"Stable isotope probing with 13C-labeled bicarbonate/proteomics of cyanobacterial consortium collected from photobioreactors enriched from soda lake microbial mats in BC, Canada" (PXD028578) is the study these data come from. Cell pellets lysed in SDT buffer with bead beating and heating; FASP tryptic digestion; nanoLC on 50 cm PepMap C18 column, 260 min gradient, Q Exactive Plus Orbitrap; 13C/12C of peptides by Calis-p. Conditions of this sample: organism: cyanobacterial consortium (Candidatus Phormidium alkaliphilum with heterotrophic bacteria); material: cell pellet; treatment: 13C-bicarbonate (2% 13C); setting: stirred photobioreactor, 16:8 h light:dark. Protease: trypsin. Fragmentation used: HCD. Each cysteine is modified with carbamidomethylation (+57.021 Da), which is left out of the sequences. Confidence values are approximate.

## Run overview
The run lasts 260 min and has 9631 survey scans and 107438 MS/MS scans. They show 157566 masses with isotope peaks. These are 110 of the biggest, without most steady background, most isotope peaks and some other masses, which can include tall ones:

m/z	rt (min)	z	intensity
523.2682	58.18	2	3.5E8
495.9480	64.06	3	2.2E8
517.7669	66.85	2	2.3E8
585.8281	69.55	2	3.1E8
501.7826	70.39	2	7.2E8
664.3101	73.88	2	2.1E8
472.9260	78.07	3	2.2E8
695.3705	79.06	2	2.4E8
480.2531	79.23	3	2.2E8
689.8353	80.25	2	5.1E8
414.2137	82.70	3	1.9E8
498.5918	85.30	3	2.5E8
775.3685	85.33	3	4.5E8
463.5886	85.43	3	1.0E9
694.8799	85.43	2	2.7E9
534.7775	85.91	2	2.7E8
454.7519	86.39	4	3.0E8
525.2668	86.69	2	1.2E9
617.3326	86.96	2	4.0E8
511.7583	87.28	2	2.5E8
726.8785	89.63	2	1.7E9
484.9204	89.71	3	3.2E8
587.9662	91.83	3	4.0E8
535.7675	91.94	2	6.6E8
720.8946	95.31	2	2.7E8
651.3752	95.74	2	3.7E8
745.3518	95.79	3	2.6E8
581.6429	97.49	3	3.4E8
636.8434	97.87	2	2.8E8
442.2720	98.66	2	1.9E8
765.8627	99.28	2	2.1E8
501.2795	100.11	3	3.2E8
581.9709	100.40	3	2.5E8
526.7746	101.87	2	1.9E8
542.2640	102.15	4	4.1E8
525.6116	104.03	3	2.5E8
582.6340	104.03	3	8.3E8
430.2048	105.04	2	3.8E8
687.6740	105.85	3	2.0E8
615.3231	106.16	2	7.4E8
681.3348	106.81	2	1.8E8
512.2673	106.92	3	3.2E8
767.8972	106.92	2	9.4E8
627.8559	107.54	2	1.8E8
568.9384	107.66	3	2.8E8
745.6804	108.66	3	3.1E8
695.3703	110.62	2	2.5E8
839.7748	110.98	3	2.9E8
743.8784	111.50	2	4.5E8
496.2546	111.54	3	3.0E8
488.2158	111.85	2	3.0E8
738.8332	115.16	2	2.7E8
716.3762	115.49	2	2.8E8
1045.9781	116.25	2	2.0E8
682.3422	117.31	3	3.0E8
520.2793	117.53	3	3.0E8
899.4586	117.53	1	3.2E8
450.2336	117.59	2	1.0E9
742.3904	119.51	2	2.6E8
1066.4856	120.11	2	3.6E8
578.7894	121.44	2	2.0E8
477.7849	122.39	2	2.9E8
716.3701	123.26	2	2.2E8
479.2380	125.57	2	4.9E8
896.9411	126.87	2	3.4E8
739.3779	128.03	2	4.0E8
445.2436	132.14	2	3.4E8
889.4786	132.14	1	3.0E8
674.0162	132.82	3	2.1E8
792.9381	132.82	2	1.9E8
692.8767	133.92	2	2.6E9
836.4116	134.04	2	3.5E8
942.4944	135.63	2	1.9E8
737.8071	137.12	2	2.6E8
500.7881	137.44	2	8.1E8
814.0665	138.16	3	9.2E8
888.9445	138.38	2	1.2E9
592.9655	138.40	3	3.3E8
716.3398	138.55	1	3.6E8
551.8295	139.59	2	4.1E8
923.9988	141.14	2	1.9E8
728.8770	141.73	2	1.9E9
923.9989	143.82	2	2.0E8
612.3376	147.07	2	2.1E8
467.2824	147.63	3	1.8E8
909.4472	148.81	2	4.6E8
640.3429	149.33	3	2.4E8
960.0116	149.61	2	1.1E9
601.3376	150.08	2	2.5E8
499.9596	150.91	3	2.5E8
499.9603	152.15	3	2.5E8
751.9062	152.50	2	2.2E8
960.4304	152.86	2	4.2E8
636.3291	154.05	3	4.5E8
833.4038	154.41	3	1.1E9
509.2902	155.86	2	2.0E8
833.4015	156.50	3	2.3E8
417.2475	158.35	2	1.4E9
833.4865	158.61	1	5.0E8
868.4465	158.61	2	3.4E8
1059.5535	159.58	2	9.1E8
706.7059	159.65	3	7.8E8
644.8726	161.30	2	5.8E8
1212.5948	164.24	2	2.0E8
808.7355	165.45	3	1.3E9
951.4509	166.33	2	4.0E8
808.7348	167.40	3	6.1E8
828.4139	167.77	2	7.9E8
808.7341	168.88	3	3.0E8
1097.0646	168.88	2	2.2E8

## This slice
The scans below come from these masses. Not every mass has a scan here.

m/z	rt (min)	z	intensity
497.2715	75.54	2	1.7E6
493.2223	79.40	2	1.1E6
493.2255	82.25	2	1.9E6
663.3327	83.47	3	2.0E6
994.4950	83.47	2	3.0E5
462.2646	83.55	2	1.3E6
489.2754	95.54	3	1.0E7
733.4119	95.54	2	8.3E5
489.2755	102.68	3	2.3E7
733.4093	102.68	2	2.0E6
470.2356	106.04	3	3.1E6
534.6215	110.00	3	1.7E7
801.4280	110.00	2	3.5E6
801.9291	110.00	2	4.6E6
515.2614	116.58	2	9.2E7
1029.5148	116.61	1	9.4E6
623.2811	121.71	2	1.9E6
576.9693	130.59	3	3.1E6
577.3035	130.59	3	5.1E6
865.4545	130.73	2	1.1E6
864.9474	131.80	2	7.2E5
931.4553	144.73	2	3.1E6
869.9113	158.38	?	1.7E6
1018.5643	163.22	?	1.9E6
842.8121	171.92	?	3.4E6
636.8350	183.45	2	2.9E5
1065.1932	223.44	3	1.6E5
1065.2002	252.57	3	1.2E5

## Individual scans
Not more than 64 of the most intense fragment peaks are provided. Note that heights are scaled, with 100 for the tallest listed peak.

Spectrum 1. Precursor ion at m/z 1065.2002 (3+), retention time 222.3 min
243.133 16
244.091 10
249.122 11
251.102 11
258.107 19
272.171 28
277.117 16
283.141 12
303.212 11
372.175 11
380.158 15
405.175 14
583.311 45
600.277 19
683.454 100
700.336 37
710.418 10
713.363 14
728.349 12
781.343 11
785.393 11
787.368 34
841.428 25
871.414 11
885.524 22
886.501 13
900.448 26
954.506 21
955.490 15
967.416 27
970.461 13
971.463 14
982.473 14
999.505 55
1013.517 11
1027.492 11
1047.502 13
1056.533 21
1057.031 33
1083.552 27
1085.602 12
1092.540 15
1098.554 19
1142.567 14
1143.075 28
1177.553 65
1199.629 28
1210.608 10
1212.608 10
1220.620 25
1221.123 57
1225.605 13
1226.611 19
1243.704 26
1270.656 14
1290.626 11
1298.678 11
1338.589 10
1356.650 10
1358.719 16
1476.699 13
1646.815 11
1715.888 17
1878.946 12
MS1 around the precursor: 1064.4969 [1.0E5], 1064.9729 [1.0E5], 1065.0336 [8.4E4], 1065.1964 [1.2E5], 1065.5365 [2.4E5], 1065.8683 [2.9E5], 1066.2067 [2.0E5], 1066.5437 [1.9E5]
Likeliest peptide: unassigned

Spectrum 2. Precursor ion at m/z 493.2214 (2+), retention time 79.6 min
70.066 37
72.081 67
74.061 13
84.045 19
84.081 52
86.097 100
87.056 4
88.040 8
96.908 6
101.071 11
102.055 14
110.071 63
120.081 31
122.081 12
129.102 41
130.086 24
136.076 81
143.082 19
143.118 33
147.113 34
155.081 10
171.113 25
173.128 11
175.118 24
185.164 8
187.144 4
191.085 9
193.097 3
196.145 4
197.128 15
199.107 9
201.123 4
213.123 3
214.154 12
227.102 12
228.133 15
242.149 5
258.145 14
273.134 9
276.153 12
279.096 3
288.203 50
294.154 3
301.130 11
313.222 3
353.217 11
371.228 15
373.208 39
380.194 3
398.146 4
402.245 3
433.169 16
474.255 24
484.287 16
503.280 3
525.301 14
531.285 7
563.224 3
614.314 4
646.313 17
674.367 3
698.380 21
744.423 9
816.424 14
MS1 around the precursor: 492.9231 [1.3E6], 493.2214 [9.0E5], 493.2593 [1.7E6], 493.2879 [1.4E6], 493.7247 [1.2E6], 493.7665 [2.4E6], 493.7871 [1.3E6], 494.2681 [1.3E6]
Likeliest peptide: HYDFFEK, 90%
Ion assignments:
imm. Y 136.076
imm. H 110.071
imm. K-NH3 84.081
y1-H2O 129.102
y1 147.113
imm. F 120.081
y1-NH3 130.086
imm. E-H2O 84.045
y2-H2O 258.145
imm. E 102.055
y2 276.153
b2 301.130
a2 273.134
imm. D 88.040
b3-H2O 398.146
b4 563.224

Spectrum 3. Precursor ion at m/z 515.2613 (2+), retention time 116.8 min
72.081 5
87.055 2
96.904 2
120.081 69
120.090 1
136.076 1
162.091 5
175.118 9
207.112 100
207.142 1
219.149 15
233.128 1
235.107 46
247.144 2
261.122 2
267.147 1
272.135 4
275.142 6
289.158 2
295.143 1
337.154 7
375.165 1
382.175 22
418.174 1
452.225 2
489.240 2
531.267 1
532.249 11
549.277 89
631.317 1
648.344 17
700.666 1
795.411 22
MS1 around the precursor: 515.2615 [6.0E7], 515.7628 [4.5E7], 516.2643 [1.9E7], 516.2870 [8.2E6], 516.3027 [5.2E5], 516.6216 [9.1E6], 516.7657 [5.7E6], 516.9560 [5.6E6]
Likeliest peptide: SFFVPYNR, 99%
Ion assignments:
a2 207.112
y4 549.277
imm. F 120.081
b2 235.107
y6 795.411
b3 382.175
y5 648.344
int FV-CO 219.149
y4-NH3 532.249
y1 175.118
y4^2+ 275.142
imm. V 72.081
y2-NH3 272.135
y3 452.225
imm. N 87.055
int PY 261.122
int FV 247.144
y2 289.158
y4-H2O 531.267
y5-NH3 631.317
int PYN 375.165
int PY-CO 233.128
int FF 295.143
int FF-CO 267.147
imm. Y 136.076

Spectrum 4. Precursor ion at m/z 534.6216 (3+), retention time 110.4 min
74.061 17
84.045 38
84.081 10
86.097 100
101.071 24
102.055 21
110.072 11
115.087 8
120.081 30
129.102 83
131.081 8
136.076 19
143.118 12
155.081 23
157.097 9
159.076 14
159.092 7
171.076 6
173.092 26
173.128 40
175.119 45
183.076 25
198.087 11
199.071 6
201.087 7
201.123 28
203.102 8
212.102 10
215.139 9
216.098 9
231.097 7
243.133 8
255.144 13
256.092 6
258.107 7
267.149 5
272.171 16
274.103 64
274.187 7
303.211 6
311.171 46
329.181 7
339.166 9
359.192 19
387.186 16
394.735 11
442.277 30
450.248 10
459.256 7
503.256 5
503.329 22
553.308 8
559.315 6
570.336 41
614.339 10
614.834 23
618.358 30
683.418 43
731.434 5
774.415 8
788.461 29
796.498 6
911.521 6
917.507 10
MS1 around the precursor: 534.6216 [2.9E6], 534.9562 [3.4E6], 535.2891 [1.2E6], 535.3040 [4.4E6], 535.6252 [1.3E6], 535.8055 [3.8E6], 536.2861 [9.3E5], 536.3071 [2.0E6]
Likeliest peptide: EAGVQSLEGLDSLKR, 99%
Ion assignments:
imm. L/I 86.097
int QSL-H2O 311.171
y1 175.119
imm. E-H2O 84.045
y5 618.358
y7 788.461
a2 173.092
b2-H2O 183.076
imm. Q 101.071
y11-NH3^2+ 614.834
y4 503.329
a1 102.055
y7^2+ 394.735
imm. K-NH3 84.081
y8-H2O^2+ 450.248
y8 917.507
y11-H2O^2+ 614.339
b4-H2O 339.166
b2 201.087
y8^2+ 459.256
int QSL 329.181
b3 258.107
y10^2+ 559.315
y2 303.211
y6 731.434
Further peaks fit a co-eluting peptide: TGDIIQGLPR (2+, m/z 535.30): b2 159.076, y2 272.171, b3 274.103, b4 387.186, y4 442.277, y5 570.336, y6 683.418, y7 796.498

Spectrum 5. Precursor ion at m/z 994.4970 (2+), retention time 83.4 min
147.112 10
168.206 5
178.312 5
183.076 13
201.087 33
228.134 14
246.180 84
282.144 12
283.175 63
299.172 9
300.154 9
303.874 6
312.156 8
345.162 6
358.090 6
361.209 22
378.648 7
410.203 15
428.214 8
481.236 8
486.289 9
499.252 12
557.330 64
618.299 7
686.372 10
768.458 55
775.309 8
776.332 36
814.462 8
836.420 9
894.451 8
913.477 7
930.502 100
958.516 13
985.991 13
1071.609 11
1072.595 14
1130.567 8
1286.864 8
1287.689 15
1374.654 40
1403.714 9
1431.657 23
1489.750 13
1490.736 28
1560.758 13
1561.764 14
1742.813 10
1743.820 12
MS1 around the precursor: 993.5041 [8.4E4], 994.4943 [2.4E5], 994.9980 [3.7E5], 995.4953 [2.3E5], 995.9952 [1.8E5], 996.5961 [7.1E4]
Likeliest peptide: EAVQASDTDLGSKEPVDVK, 99%
Ion assignments:
y2 246.180
y5 557.330
b2 201.087
b14 1431.657
y3 361.209
b4-H2O 410.203
y12 1287.689
y15 iso1 1561.764
int VQ 228.134
y14 1489.750
parent-NH3^2+ 985.991
y15 1560.758
y9 958.516
b2-H2O 183.076
b17 iso1 1743.820
b5 499.252
b3-H2O 282.144
y10 1071.609
y6 686.372
b17 1742.813
y1 147.112
b3 300.154
y16-NH3^2+ 836.420
int AVQ 299.172
b5-H2O 481.236
y17^2+ 894.451
int PVD 312.156
y7 814.462
b4 428.214

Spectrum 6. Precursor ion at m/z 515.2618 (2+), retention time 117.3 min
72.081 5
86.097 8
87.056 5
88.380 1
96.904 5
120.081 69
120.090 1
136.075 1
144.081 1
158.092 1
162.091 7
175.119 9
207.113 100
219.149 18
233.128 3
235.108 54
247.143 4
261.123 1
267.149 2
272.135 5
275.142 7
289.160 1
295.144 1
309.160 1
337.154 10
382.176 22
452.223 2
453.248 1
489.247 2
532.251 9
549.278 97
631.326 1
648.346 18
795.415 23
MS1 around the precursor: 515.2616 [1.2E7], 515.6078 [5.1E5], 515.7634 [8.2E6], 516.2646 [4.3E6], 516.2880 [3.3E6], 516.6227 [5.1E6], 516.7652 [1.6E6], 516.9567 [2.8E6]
Same precursor as scan 3. Recurring here: that scan's b3, y1, y2, y3, y4, y4^2+, y5 and y6.
Likeliest peptide: SFFVPYNR, 99%
Ion assignments:
a2 207.113
y4 549.278
imm. F 120.081
b2 235.108
y6 795.415
b3 382.176
y5 648.346
int FV-CO 219.149
y4-NH3 532.251
y1 175.119
y4^2+ 275.142
imm. V 72.081
y2-NH3 272.135
imm. N 87.056
int FV 247.143
int PY-CO 233.128
int FF-CO 267.149
y3 452.223
y2 289.160
imm. Y 136.075
int FF 295.144
y1-NH3 158.092
int PY 261.123

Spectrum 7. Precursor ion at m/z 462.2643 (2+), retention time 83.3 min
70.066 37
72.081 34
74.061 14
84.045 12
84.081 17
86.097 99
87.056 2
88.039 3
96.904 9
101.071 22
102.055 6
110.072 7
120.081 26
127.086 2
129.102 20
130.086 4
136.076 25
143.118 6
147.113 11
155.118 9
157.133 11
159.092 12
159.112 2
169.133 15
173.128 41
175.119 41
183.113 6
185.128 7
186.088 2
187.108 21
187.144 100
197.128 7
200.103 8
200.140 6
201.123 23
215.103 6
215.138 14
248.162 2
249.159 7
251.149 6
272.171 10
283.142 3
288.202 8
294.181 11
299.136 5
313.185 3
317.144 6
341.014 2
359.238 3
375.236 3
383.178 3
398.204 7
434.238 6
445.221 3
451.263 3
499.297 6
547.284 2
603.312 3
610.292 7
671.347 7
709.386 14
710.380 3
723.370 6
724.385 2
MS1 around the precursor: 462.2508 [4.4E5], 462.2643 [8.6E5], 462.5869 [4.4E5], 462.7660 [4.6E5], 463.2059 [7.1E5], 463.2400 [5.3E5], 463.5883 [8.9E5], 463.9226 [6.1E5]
Likeliest peptide: TLTNTVFK, 90%
Ion assignments:
a2 187.144
imm. L/I 86.097
int TV-CO 173.128
imm. V 72.081
imm. F 120.081
int TV 201.123
y1-H2O 129.102
imm. K-NH3 84.081
a1 74.061
y6 709.386
b2 215.138
y1 147.113
y2 294.181
b2-H2O 197.128
int TV-H2O 183.113
int TNT 317.144
int TNT-H2O 299.136
y1-NH3 130.086
y3-H2O 375.236
imm. N 87.056

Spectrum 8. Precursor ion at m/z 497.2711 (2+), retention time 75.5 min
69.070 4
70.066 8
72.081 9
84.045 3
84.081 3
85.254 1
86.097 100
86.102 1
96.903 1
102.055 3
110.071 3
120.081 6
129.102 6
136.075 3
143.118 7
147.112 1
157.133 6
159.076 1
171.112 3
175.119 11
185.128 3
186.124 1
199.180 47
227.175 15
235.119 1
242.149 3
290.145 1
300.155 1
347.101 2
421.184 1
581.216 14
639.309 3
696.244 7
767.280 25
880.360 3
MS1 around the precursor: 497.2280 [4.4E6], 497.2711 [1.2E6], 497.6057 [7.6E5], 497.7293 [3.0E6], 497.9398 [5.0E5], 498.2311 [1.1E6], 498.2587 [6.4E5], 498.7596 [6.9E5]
Likeliest peptide: AVAIAYETR, 65%; or AVALAYETR, 30%
Leucine and isoleucine cannot be told apart here.
Ion assignments (first sequence):
imm. L/I 86.097
y1 175.119
imm. V 72.081
a2 143.118
int AI-CO 157.133
imm. E 102.055
imm. E-H2O 84.045
int AI 185.128
imm. Y 136.075
y5 639.309
b3 242.149
b2 171.112
Further peaks fit a co-eluting peptide: ILADCMDR (2+, m/z 497.23): b2 227.175, y2 290.145, y3 421.184, y4 581.216, y5 696.244, y6 767.280, y7 880.360

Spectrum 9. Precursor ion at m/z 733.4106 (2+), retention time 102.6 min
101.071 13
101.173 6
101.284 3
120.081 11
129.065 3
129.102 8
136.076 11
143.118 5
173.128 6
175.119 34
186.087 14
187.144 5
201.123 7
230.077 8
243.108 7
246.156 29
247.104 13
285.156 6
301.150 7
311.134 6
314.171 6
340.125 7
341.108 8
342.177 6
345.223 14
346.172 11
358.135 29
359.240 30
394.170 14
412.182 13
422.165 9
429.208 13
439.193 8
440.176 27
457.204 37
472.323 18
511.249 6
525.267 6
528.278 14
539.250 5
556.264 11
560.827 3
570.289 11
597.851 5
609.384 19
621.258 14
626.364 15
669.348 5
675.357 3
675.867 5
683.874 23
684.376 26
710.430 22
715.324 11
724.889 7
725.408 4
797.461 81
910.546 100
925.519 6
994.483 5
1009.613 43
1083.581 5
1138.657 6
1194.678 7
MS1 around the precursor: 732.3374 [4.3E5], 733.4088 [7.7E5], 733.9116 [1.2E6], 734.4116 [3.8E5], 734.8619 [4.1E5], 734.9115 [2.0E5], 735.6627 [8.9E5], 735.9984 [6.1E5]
Likeliest peptide: VNGGEVLSTHIIAR, 99%
Ion assignments:
y8 910.546
y7 797.461
y9 1009.613
b5 457.204
y1 175.119
y3 359.240
y2 246.156
int NGGE 358.135
b5-NH3 440.176
y13^2+ iso1 684.376
y13^2+ 683.874
y6 710.430
y5 609.384
y4 472.323
a5 429.208
b5-H2O 439.193
parent-NH3^2+ 724.889
int LS 201.123
b4-NH3 311.134
y10 1138.657
int LS-CO 173.128
b6-NH3 539.250
y13-NH3^2+ 675.357
y10-H2O^2+ 560.827

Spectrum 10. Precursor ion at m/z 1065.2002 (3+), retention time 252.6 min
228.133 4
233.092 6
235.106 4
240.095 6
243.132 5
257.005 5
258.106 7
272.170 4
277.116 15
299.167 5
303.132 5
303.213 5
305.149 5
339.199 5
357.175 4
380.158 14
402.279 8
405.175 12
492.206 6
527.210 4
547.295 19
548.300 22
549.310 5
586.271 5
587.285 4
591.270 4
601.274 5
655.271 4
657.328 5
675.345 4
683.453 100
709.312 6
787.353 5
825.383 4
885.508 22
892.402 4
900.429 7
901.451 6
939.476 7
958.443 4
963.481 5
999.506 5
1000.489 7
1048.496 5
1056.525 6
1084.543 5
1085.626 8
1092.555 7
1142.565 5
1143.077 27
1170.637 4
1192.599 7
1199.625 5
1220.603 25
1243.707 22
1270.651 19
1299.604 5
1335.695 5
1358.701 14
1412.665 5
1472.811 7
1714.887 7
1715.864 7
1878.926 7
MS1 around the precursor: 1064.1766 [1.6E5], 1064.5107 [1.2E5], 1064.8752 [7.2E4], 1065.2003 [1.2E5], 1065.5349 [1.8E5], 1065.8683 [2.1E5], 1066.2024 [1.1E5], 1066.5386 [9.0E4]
Likeliest peptide: unidentified

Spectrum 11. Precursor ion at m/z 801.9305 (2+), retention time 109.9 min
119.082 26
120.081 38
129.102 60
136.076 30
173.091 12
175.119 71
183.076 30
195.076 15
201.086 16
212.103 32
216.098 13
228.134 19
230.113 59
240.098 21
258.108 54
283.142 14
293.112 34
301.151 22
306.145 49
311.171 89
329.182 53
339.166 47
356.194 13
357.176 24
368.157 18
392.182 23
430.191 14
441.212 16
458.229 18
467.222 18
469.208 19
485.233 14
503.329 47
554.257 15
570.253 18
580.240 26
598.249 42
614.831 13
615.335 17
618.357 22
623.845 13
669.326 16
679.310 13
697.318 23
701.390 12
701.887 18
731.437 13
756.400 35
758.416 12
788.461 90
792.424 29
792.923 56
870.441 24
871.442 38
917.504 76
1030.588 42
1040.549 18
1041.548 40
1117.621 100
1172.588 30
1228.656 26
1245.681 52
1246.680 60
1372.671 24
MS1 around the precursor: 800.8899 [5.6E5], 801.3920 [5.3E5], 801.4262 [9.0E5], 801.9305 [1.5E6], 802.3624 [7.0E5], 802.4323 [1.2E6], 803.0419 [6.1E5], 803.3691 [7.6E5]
Likeliest peptide: EAGVQSLEGLDSLKR at M+1, 99%
Ion assignments:
y10 1117.621
y7 788.461
y8 917.504
y1 175.119
y11 iso1 1246.680
a3 230.113
parent-H2O^2+ iso1 792.923
b3 258.108
a4 329.182
y11 1245.681
y4 503.329
b4-H2O 339.166
y9 1030.588
b2-H2O 183.076
parent-H2O^2+ 792.424
y11-NH3 1228.656
b4 357.176
y5 618.357
b3-H2O 240.098
int VQ 228.134
b5-H2O 467.222
y13^2+ iso1 701.887
y11-NH3^2+ iso1 615.335
b2 201.086
b6-H2O 554.257
b5 485.233
y11-NH3^2+ 614.831
int QS 216.098
int AGVQ 356.194
y6 731.437
y13^2+ 701.390
a2 173.091

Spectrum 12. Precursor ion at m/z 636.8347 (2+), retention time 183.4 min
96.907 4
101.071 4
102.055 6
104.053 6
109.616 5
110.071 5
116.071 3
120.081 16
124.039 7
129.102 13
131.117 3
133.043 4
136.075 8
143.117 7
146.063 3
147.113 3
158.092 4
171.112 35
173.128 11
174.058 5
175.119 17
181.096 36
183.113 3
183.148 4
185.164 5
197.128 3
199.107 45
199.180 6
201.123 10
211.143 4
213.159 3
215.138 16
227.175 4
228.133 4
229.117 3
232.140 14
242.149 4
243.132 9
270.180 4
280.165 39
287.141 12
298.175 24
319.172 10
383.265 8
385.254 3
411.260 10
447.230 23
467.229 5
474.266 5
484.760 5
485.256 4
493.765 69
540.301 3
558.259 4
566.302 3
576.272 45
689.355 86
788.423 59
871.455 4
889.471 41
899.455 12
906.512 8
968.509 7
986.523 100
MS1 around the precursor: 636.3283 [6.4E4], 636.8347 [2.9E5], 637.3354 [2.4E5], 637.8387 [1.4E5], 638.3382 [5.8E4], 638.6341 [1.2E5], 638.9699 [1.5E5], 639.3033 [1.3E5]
Likeliest peptide: (ac)-MIPTVIEQSGR, 99%
Ion assignments:
y9 986.523
y6 689.355
y9^2+ 493.765
y7 788.423
y5 576.272
int PT 199.107
y8 889.471
int PTV-H2O 280.165
int PT-H2O 181.096
int PT-CO 171.112
int PTV 298.175
y4 447.230
y1 175.119
int IE-CO 215.138
y2 232.140
b2 287.141
int TV-CO 173.128
y3 319.172
int TV 201.123
int IPTV 411.260
int IE 243.132
y9-H2O 968.509
imm. M 104.053
imm. E 102.055
int VI-CO 185.164
y9-H2O^2+ 484.760
b1 174.058
b4-H2O 467.229
int IP-CO 183.148
imm. Q 101.071
y9-NH3^2+ 485.256
y5-H2O 558.259
int IP 211.143
y1-NH3 158.092
y8-H2O 871.455
b5-H2O 566.302
int PTVIE 540.301
a1 146.063
int TV-H2O 183.113
int VI 213.159

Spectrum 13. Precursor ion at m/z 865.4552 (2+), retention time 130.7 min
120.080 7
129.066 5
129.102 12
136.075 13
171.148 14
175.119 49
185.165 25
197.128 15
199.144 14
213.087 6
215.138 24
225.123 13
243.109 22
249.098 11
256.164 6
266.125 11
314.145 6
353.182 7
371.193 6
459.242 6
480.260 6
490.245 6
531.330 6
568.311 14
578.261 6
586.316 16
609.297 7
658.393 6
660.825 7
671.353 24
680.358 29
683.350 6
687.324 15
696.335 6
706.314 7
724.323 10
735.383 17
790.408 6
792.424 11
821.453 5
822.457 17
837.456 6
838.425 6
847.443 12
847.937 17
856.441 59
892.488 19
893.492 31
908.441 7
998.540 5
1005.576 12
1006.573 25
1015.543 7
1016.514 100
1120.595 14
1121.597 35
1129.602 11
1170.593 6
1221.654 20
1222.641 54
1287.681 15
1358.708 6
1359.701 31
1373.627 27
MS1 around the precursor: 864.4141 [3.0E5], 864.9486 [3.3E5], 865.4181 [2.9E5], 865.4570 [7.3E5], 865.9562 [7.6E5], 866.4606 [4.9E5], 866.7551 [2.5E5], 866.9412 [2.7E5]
Likeliest peptide: EIQHTDLAYQLLER at M+1, 99%
Ion assignments:
parent-NH3^2+ 856.441
y1 175.119
y9 iso1 1121.597
y11 iso1 1359.701
y7 iso1 893.492
y8 iso1 1006.573
y11-NH3^2+ 671.353
a2 215.138
y10 1221.654
y7 892.488
y12-NH3^2+ 735.383
y6 iso1 822.457
y9 1120.595
b2-H2O 225.123
imm. Y 136.075
y8 1005.576
b6 724.323
b8 908.441
b3-H2O 353.182
b5 609.297
b6-H2O 706.314
y5 658.393
y11 1358.708
b4-H2O 490.245
a6 696.335
int IQHT 480.260
b3 371.193
y6 821.453

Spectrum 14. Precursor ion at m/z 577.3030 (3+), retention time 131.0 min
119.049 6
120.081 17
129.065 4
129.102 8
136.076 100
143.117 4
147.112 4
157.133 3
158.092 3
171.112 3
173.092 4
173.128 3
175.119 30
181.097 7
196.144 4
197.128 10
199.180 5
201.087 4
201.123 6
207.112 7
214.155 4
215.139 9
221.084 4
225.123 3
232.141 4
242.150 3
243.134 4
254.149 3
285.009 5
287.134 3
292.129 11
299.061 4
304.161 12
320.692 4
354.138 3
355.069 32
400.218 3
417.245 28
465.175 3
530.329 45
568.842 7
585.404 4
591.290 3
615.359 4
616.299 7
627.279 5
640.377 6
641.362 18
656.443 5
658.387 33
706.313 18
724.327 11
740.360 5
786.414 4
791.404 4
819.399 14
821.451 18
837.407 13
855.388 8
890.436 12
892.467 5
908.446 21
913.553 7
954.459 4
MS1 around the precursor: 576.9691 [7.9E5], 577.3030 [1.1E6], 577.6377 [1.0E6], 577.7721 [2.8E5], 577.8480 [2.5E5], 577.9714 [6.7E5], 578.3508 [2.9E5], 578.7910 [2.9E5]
Likeliest peptide: EIQHTDLAYQLLER at M+1, 99%
Ion assignments:
imm. Y 136.076
y4 530.329
y5 658.387
y1 175.119
y3 417.245
b8 908.446
y6 821.451
y5-NH3 641.362
b6-H2O 706.313
b7-H2O 819.399
b7 837.407
b8-H2O 890.436
y2 304.161
b6 724.327
int YQ 292.129
a2 215.139
y5-H2O 640.377
b2 243.134
int IQ-CO 214.155
y5-H2O^2+ 320.692
b5-H2O 591.290
b2-H2O 225.123
y3-NH3 400.218
int HTD 354.138
int IQ 242.150
y2-NH3 287.134
y1-NH3 158.092

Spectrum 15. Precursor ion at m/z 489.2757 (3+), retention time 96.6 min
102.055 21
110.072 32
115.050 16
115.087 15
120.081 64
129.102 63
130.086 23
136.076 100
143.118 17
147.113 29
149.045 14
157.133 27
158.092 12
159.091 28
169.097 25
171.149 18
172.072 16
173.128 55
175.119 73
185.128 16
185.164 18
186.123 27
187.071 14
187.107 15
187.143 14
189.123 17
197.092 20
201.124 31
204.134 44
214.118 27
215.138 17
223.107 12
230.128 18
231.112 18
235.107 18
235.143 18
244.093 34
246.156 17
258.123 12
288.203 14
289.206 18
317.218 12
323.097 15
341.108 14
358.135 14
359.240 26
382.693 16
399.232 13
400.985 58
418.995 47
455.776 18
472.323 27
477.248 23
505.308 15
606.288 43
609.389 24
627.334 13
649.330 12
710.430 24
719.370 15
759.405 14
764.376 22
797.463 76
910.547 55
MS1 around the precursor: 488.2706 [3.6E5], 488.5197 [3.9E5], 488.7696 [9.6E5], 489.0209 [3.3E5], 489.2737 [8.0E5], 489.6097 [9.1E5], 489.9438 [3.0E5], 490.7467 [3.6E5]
Same neutral mass as scan 9, at another charge, but 6 min earlier. Recurring here: scan 9's y1, y2, y3, y4, y6, y7 and y8.
Likeliest peptide: VNGGEVLSTHIIAR, 99%
Ion assignments:
y7 797.463
y1 175.119
y8 910.547
int GGE 244.093
imm. H 110.072
b2 214.118
a2 186.123
y4 472.323
y3 359.240
y6 710.430
imm. E 102.055
b2-NH3 197.092
y8^2+ 455.776
y2 246.156
y9^2+ 505.308
int NGGE 358.135
y7^2+ 399.232
y1-NH3 158.092

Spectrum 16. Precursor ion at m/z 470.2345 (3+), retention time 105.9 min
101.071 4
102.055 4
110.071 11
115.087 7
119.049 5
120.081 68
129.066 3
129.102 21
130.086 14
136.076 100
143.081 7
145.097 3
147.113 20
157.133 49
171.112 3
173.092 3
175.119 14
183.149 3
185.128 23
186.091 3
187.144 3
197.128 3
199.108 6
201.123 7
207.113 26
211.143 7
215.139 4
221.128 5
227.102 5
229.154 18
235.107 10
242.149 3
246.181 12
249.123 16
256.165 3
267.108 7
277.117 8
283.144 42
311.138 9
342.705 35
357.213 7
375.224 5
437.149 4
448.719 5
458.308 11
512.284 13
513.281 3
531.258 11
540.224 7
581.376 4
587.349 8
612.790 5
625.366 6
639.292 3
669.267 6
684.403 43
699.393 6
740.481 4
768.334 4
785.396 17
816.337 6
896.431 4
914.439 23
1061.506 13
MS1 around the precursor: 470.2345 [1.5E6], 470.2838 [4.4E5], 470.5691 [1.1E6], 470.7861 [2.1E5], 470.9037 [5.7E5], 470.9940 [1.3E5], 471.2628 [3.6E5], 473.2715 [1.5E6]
Likeliest peptide: LAYFECLHEVK, 99%
Ion assignments:
imm. Y 136.076
imm. F 120.081
a2 157.133
int YF-CO 283.144
int AY-CO 207.113
b2 185.128
y7 914.439
y1-H2O 129.102
y1 147.113
y2-NH3 229.154
y6 785.396
int FE-CO 249.123
y1-NH3 130.086
y4 512.284
y8 1061.506
y2 246.181
imm. H 110.071
y8^2+ 531.258
int AY 235.107
int YF 311.138
int FE 277.117
int ECLH 540.224
int HE 267.108
y3-H2O 357.213
y5 625.366
y7-H2O^2+ 448.719
y9^2+ 612.790
y3 375.224
imm. E 102.055
y7-H2O 896.431
int FEC 437.149

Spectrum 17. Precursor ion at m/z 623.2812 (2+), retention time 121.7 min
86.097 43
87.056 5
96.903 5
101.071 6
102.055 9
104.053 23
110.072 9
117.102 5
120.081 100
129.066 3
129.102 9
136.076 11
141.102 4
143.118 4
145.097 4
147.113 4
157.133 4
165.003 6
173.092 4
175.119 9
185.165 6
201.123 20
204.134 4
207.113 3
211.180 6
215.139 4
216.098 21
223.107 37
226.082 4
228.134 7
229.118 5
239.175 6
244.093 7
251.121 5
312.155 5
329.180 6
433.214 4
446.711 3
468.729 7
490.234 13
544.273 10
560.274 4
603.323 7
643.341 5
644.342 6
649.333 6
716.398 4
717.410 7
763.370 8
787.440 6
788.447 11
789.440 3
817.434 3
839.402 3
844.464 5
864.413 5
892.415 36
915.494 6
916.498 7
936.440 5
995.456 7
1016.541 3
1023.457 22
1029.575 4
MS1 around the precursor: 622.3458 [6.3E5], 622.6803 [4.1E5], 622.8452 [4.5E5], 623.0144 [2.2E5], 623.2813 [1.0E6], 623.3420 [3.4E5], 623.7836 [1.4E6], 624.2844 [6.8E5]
Likeliest peptide: YRDTINEMFG, 90%
Ion assignments:
imm. F 120.081
imm. L/I 86.097
y2 223.107
b7 892.415
imm. M 104.053
b8 1023.457
imm. Y 136.076
imm. E 102.055
b6 763.370
a8 995.456
int NE 244.093
int IN 228.134
b5 649.333
imm. N 87.056
int TI 215.139
int NE-H2O 226.082
b7^2+ 446.711
Further peaks fit a co-eluting peptide: TNLQALLGGSNR (2+, m/z 622.34): y1 175.119, b2 216.098, b3 329.180, y4 433.214, y5 490.234, y6 603.323, y8 787.440, y9 915.494

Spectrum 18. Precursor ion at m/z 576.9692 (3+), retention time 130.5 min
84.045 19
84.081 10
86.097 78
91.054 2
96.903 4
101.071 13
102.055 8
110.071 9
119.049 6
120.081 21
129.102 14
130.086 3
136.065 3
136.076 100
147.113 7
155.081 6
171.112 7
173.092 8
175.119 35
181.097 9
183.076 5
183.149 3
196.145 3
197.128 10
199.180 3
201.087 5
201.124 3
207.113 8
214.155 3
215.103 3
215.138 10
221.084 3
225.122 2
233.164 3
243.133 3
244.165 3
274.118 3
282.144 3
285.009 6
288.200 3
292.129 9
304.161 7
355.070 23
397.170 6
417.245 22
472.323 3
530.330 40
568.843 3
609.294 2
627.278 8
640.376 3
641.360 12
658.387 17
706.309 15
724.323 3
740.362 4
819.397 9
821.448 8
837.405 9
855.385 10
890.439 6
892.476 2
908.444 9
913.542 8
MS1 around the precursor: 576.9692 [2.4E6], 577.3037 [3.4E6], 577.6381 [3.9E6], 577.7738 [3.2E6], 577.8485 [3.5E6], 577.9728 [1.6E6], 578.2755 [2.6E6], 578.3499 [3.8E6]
Likeliest peptide: EIQHTDLAYQLLER, 99%
Ion assignments:
imm. Y 136.076
imm. L/I 86.097
y4 530.330
y1 175.119
y3 417.245
imm. E-H2O 84.045
y5 658.387
b6-H2O 706.309
imm. Q 101.071
y5-NH3 641.360
a2 215.138
imm. H 110.071
b7-H2O 819.397
b8 908.444
int YQ 292.129
b7 837.405
y6 821.448
a1 102.055
y2 304.161
b8-H2O 890.439
b6 724.323
b2 243.133
y5-H2O 640.376
y7 892.476
b2-H2O 225.122
b5 609.294

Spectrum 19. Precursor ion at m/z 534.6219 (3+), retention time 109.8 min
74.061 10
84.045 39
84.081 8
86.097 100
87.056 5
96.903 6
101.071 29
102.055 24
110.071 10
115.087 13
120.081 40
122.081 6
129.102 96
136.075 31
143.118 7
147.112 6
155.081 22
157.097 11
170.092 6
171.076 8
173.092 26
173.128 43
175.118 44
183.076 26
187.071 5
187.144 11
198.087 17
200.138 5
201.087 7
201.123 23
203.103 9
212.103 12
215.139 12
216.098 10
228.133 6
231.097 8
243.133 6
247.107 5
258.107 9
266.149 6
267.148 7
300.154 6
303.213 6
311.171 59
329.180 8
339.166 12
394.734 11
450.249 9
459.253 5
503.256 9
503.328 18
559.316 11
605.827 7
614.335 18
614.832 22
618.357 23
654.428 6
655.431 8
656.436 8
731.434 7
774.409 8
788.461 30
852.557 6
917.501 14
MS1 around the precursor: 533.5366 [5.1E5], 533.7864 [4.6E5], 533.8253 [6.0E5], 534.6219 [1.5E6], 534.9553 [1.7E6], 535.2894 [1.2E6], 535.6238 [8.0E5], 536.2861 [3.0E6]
The same precursor as scan 4. Recurring here: that scan's y4, y5, y6, y7, y7^2+, y8, y8^2+ and y10^2+.
Likeliest peptide: EAGVQSLEGLDSLKR, 99%
Ion assignments:
imm. L/I 86.097
int QSL-H2O 311.171
y1 175.118
imm. E-H2O 84.045
y7 788.461
imm. Q 101.071
b2-H2O 183.076
a2 173.092
a1 102.055
y5 618.357
y11-NH3^2+ 614.832
y4 503.328
y11-H2O^2+ 614.335
y8 917.501
b4-H2O 339.166
y10^2+ 559.316
y7^2+ 394.734
b3 258.107
y8-H2O^2+ 450.249
imm. K-NH3 84.081
int QSL 329.180
y6 731.434
b2 201.087
y2 303.213
int AGV 228.133
int LEG 300.154
y8^2+ 459.253
y3-NH3^2+ 200.138

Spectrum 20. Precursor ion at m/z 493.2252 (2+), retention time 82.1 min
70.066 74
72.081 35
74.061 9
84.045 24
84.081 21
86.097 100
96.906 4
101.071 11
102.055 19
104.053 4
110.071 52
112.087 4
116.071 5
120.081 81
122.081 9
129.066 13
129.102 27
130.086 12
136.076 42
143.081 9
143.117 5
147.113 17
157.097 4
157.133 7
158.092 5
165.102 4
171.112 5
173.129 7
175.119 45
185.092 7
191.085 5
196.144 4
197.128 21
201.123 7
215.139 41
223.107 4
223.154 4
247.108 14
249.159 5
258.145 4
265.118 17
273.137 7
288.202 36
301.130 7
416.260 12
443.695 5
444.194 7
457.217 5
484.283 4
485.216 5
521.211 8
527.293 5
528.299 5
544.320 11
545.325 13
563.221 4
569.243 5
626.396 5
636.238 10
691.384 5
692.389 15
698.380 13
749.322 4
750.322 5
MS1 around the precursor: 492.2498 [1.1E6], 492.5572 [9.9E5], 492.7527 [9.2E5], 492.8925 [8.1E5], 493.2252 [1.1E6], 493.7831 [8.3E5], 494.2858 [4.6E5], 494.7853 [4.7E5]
Same precursor as scan 2, but 3 min later. Shared peaks include that scan's b2, b4 and y1.
Likeliest peptide: HYDFFEK, 85%; or anything else, 15%
Ion assignments:
imm. F 120.081
imm. H 110.071
imm. Y 136.076
y1-H2O 129.102
imm. E-H2O 84.045
imm. K-NH3 84.081
imm. E 102.055
y1 147.113
y1-NH3 130.086
a2 273.137
b2 301.130
y2-H2O 258.145
b4 563.221

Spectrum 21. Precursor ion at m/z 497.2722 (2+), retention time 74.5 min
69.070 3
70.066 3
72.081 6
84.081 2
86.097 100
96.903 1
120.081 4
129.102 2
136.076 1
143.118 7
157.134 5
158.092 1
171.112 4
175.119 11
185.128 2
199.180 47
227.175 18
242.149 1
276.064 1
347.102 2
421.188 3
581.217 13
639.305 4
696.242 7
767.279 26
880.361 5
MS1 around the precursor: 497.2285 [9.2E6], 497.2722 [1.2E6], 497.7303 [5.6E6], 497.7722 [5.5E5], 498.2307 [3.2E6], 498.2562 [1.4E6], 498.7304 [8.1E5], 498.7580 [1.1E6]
Likeliest peptide: AVAIAYETR, 65%; or AVALAYETR, 30%
Leucine and isoleucine cannot be told apart here.
Ion assignments (first sequence):
imm. L/I 86.097
y1 175.119
a2 143.118
imm. V 72.081
int AI-CO 157.134
b2 171.112
y5 639.305
int AI 185.128
imm. Y 136.076
y1-NH3 158.092
b3 242.149
Further peaks fit a co-eluting peptide: ILADCMDR (2+, m/z 497.23): b2 227.175, y3 421.188, y4 581.217, y5 696.242, y6 767.279, y7 880.361

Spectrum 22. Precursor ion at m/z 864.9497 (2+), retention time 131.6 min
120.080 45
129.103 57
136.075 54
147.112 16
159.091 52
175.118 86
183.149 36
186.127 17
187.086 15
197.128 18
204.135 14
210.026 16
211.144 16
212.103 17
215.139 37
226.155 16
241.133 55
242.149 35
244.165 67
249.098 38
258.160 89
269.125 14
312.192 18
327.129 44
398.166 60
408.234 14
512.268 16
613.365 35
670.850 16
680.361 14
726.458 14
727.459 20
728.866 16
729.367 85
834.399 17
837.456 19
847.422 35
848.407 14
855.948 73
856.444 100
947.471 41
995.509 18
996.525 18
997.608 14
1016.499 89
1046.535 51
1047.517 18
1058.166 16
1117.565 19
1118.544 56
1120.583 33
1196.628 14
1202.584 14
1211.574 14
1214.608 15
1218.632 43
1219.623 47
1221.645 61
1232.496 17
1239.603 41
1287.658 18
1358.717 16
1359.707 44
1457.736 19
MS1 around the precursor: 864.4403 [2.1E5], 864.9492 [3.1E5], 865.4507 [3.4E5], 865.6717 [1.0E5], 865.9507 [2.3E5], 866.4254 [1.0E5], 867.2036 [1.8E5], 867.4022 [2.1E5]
Likeliest peptide: EIQHTDLAYQLLER, 90%
Ion assignments:
parent-NH3^2+ 856.444
y1 175.118
parent-H2O^2+ 855.948
y10 1221.645
imm. Y 136.075
a2 215.139
y9 1120.583
y11-H2O^2+ 670.850
y11 1358.717

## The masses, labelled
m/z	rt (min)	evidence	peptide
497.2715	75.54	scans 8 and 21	AVAIAYETR (I or L uncertain)
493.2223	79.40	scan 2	HYDFFEK
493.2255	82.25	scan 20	HYDFFEK
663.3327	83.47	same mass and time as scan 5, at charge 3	EAVQASDTDLGSKEPVDVK
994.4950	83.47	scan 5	EAVQASDTDLGSKEPVDVK
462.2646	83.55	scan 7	TLTNTVFK
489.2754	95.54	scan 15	VNGGEVLSTHIIAR
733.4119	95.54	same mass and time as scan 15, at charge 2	VNGGEVLSTHIIAR
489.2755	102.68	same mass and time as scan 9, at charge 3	VNGGEVLSTHIIAR
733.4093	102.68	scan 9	VNGGEVLSTHIIAR
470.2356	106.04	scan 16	LAYFECLHEVK
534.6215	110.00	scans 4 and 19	EAGVQSLEGLDSLKR
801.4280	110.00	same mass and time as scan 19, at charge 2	EAGVQSLEGLDSLKR
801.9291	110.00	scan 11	EAGVQSLEGLDSLKR at M+1
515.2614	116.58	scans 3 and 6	SFFVPYNR
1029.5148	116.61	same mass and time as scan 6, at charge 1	SFFVPYNR
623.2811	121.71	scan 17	YRDTINEMFG
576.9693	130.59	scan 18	EIQHTDLAYQLLER
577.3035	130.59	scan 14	EIQHTDLAYQLLER at M+1
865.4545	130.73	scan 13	EIQHTDLAYQLLER at M+1
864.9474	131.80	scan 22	EIQHTDLAYQLLER
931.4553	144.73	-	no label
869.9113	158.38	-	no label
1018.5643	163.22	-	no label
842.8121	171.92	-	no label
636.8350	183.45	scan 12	(ac)-MIPTVIEQSGR
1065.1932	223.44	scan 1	no label
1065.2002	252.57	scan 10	no label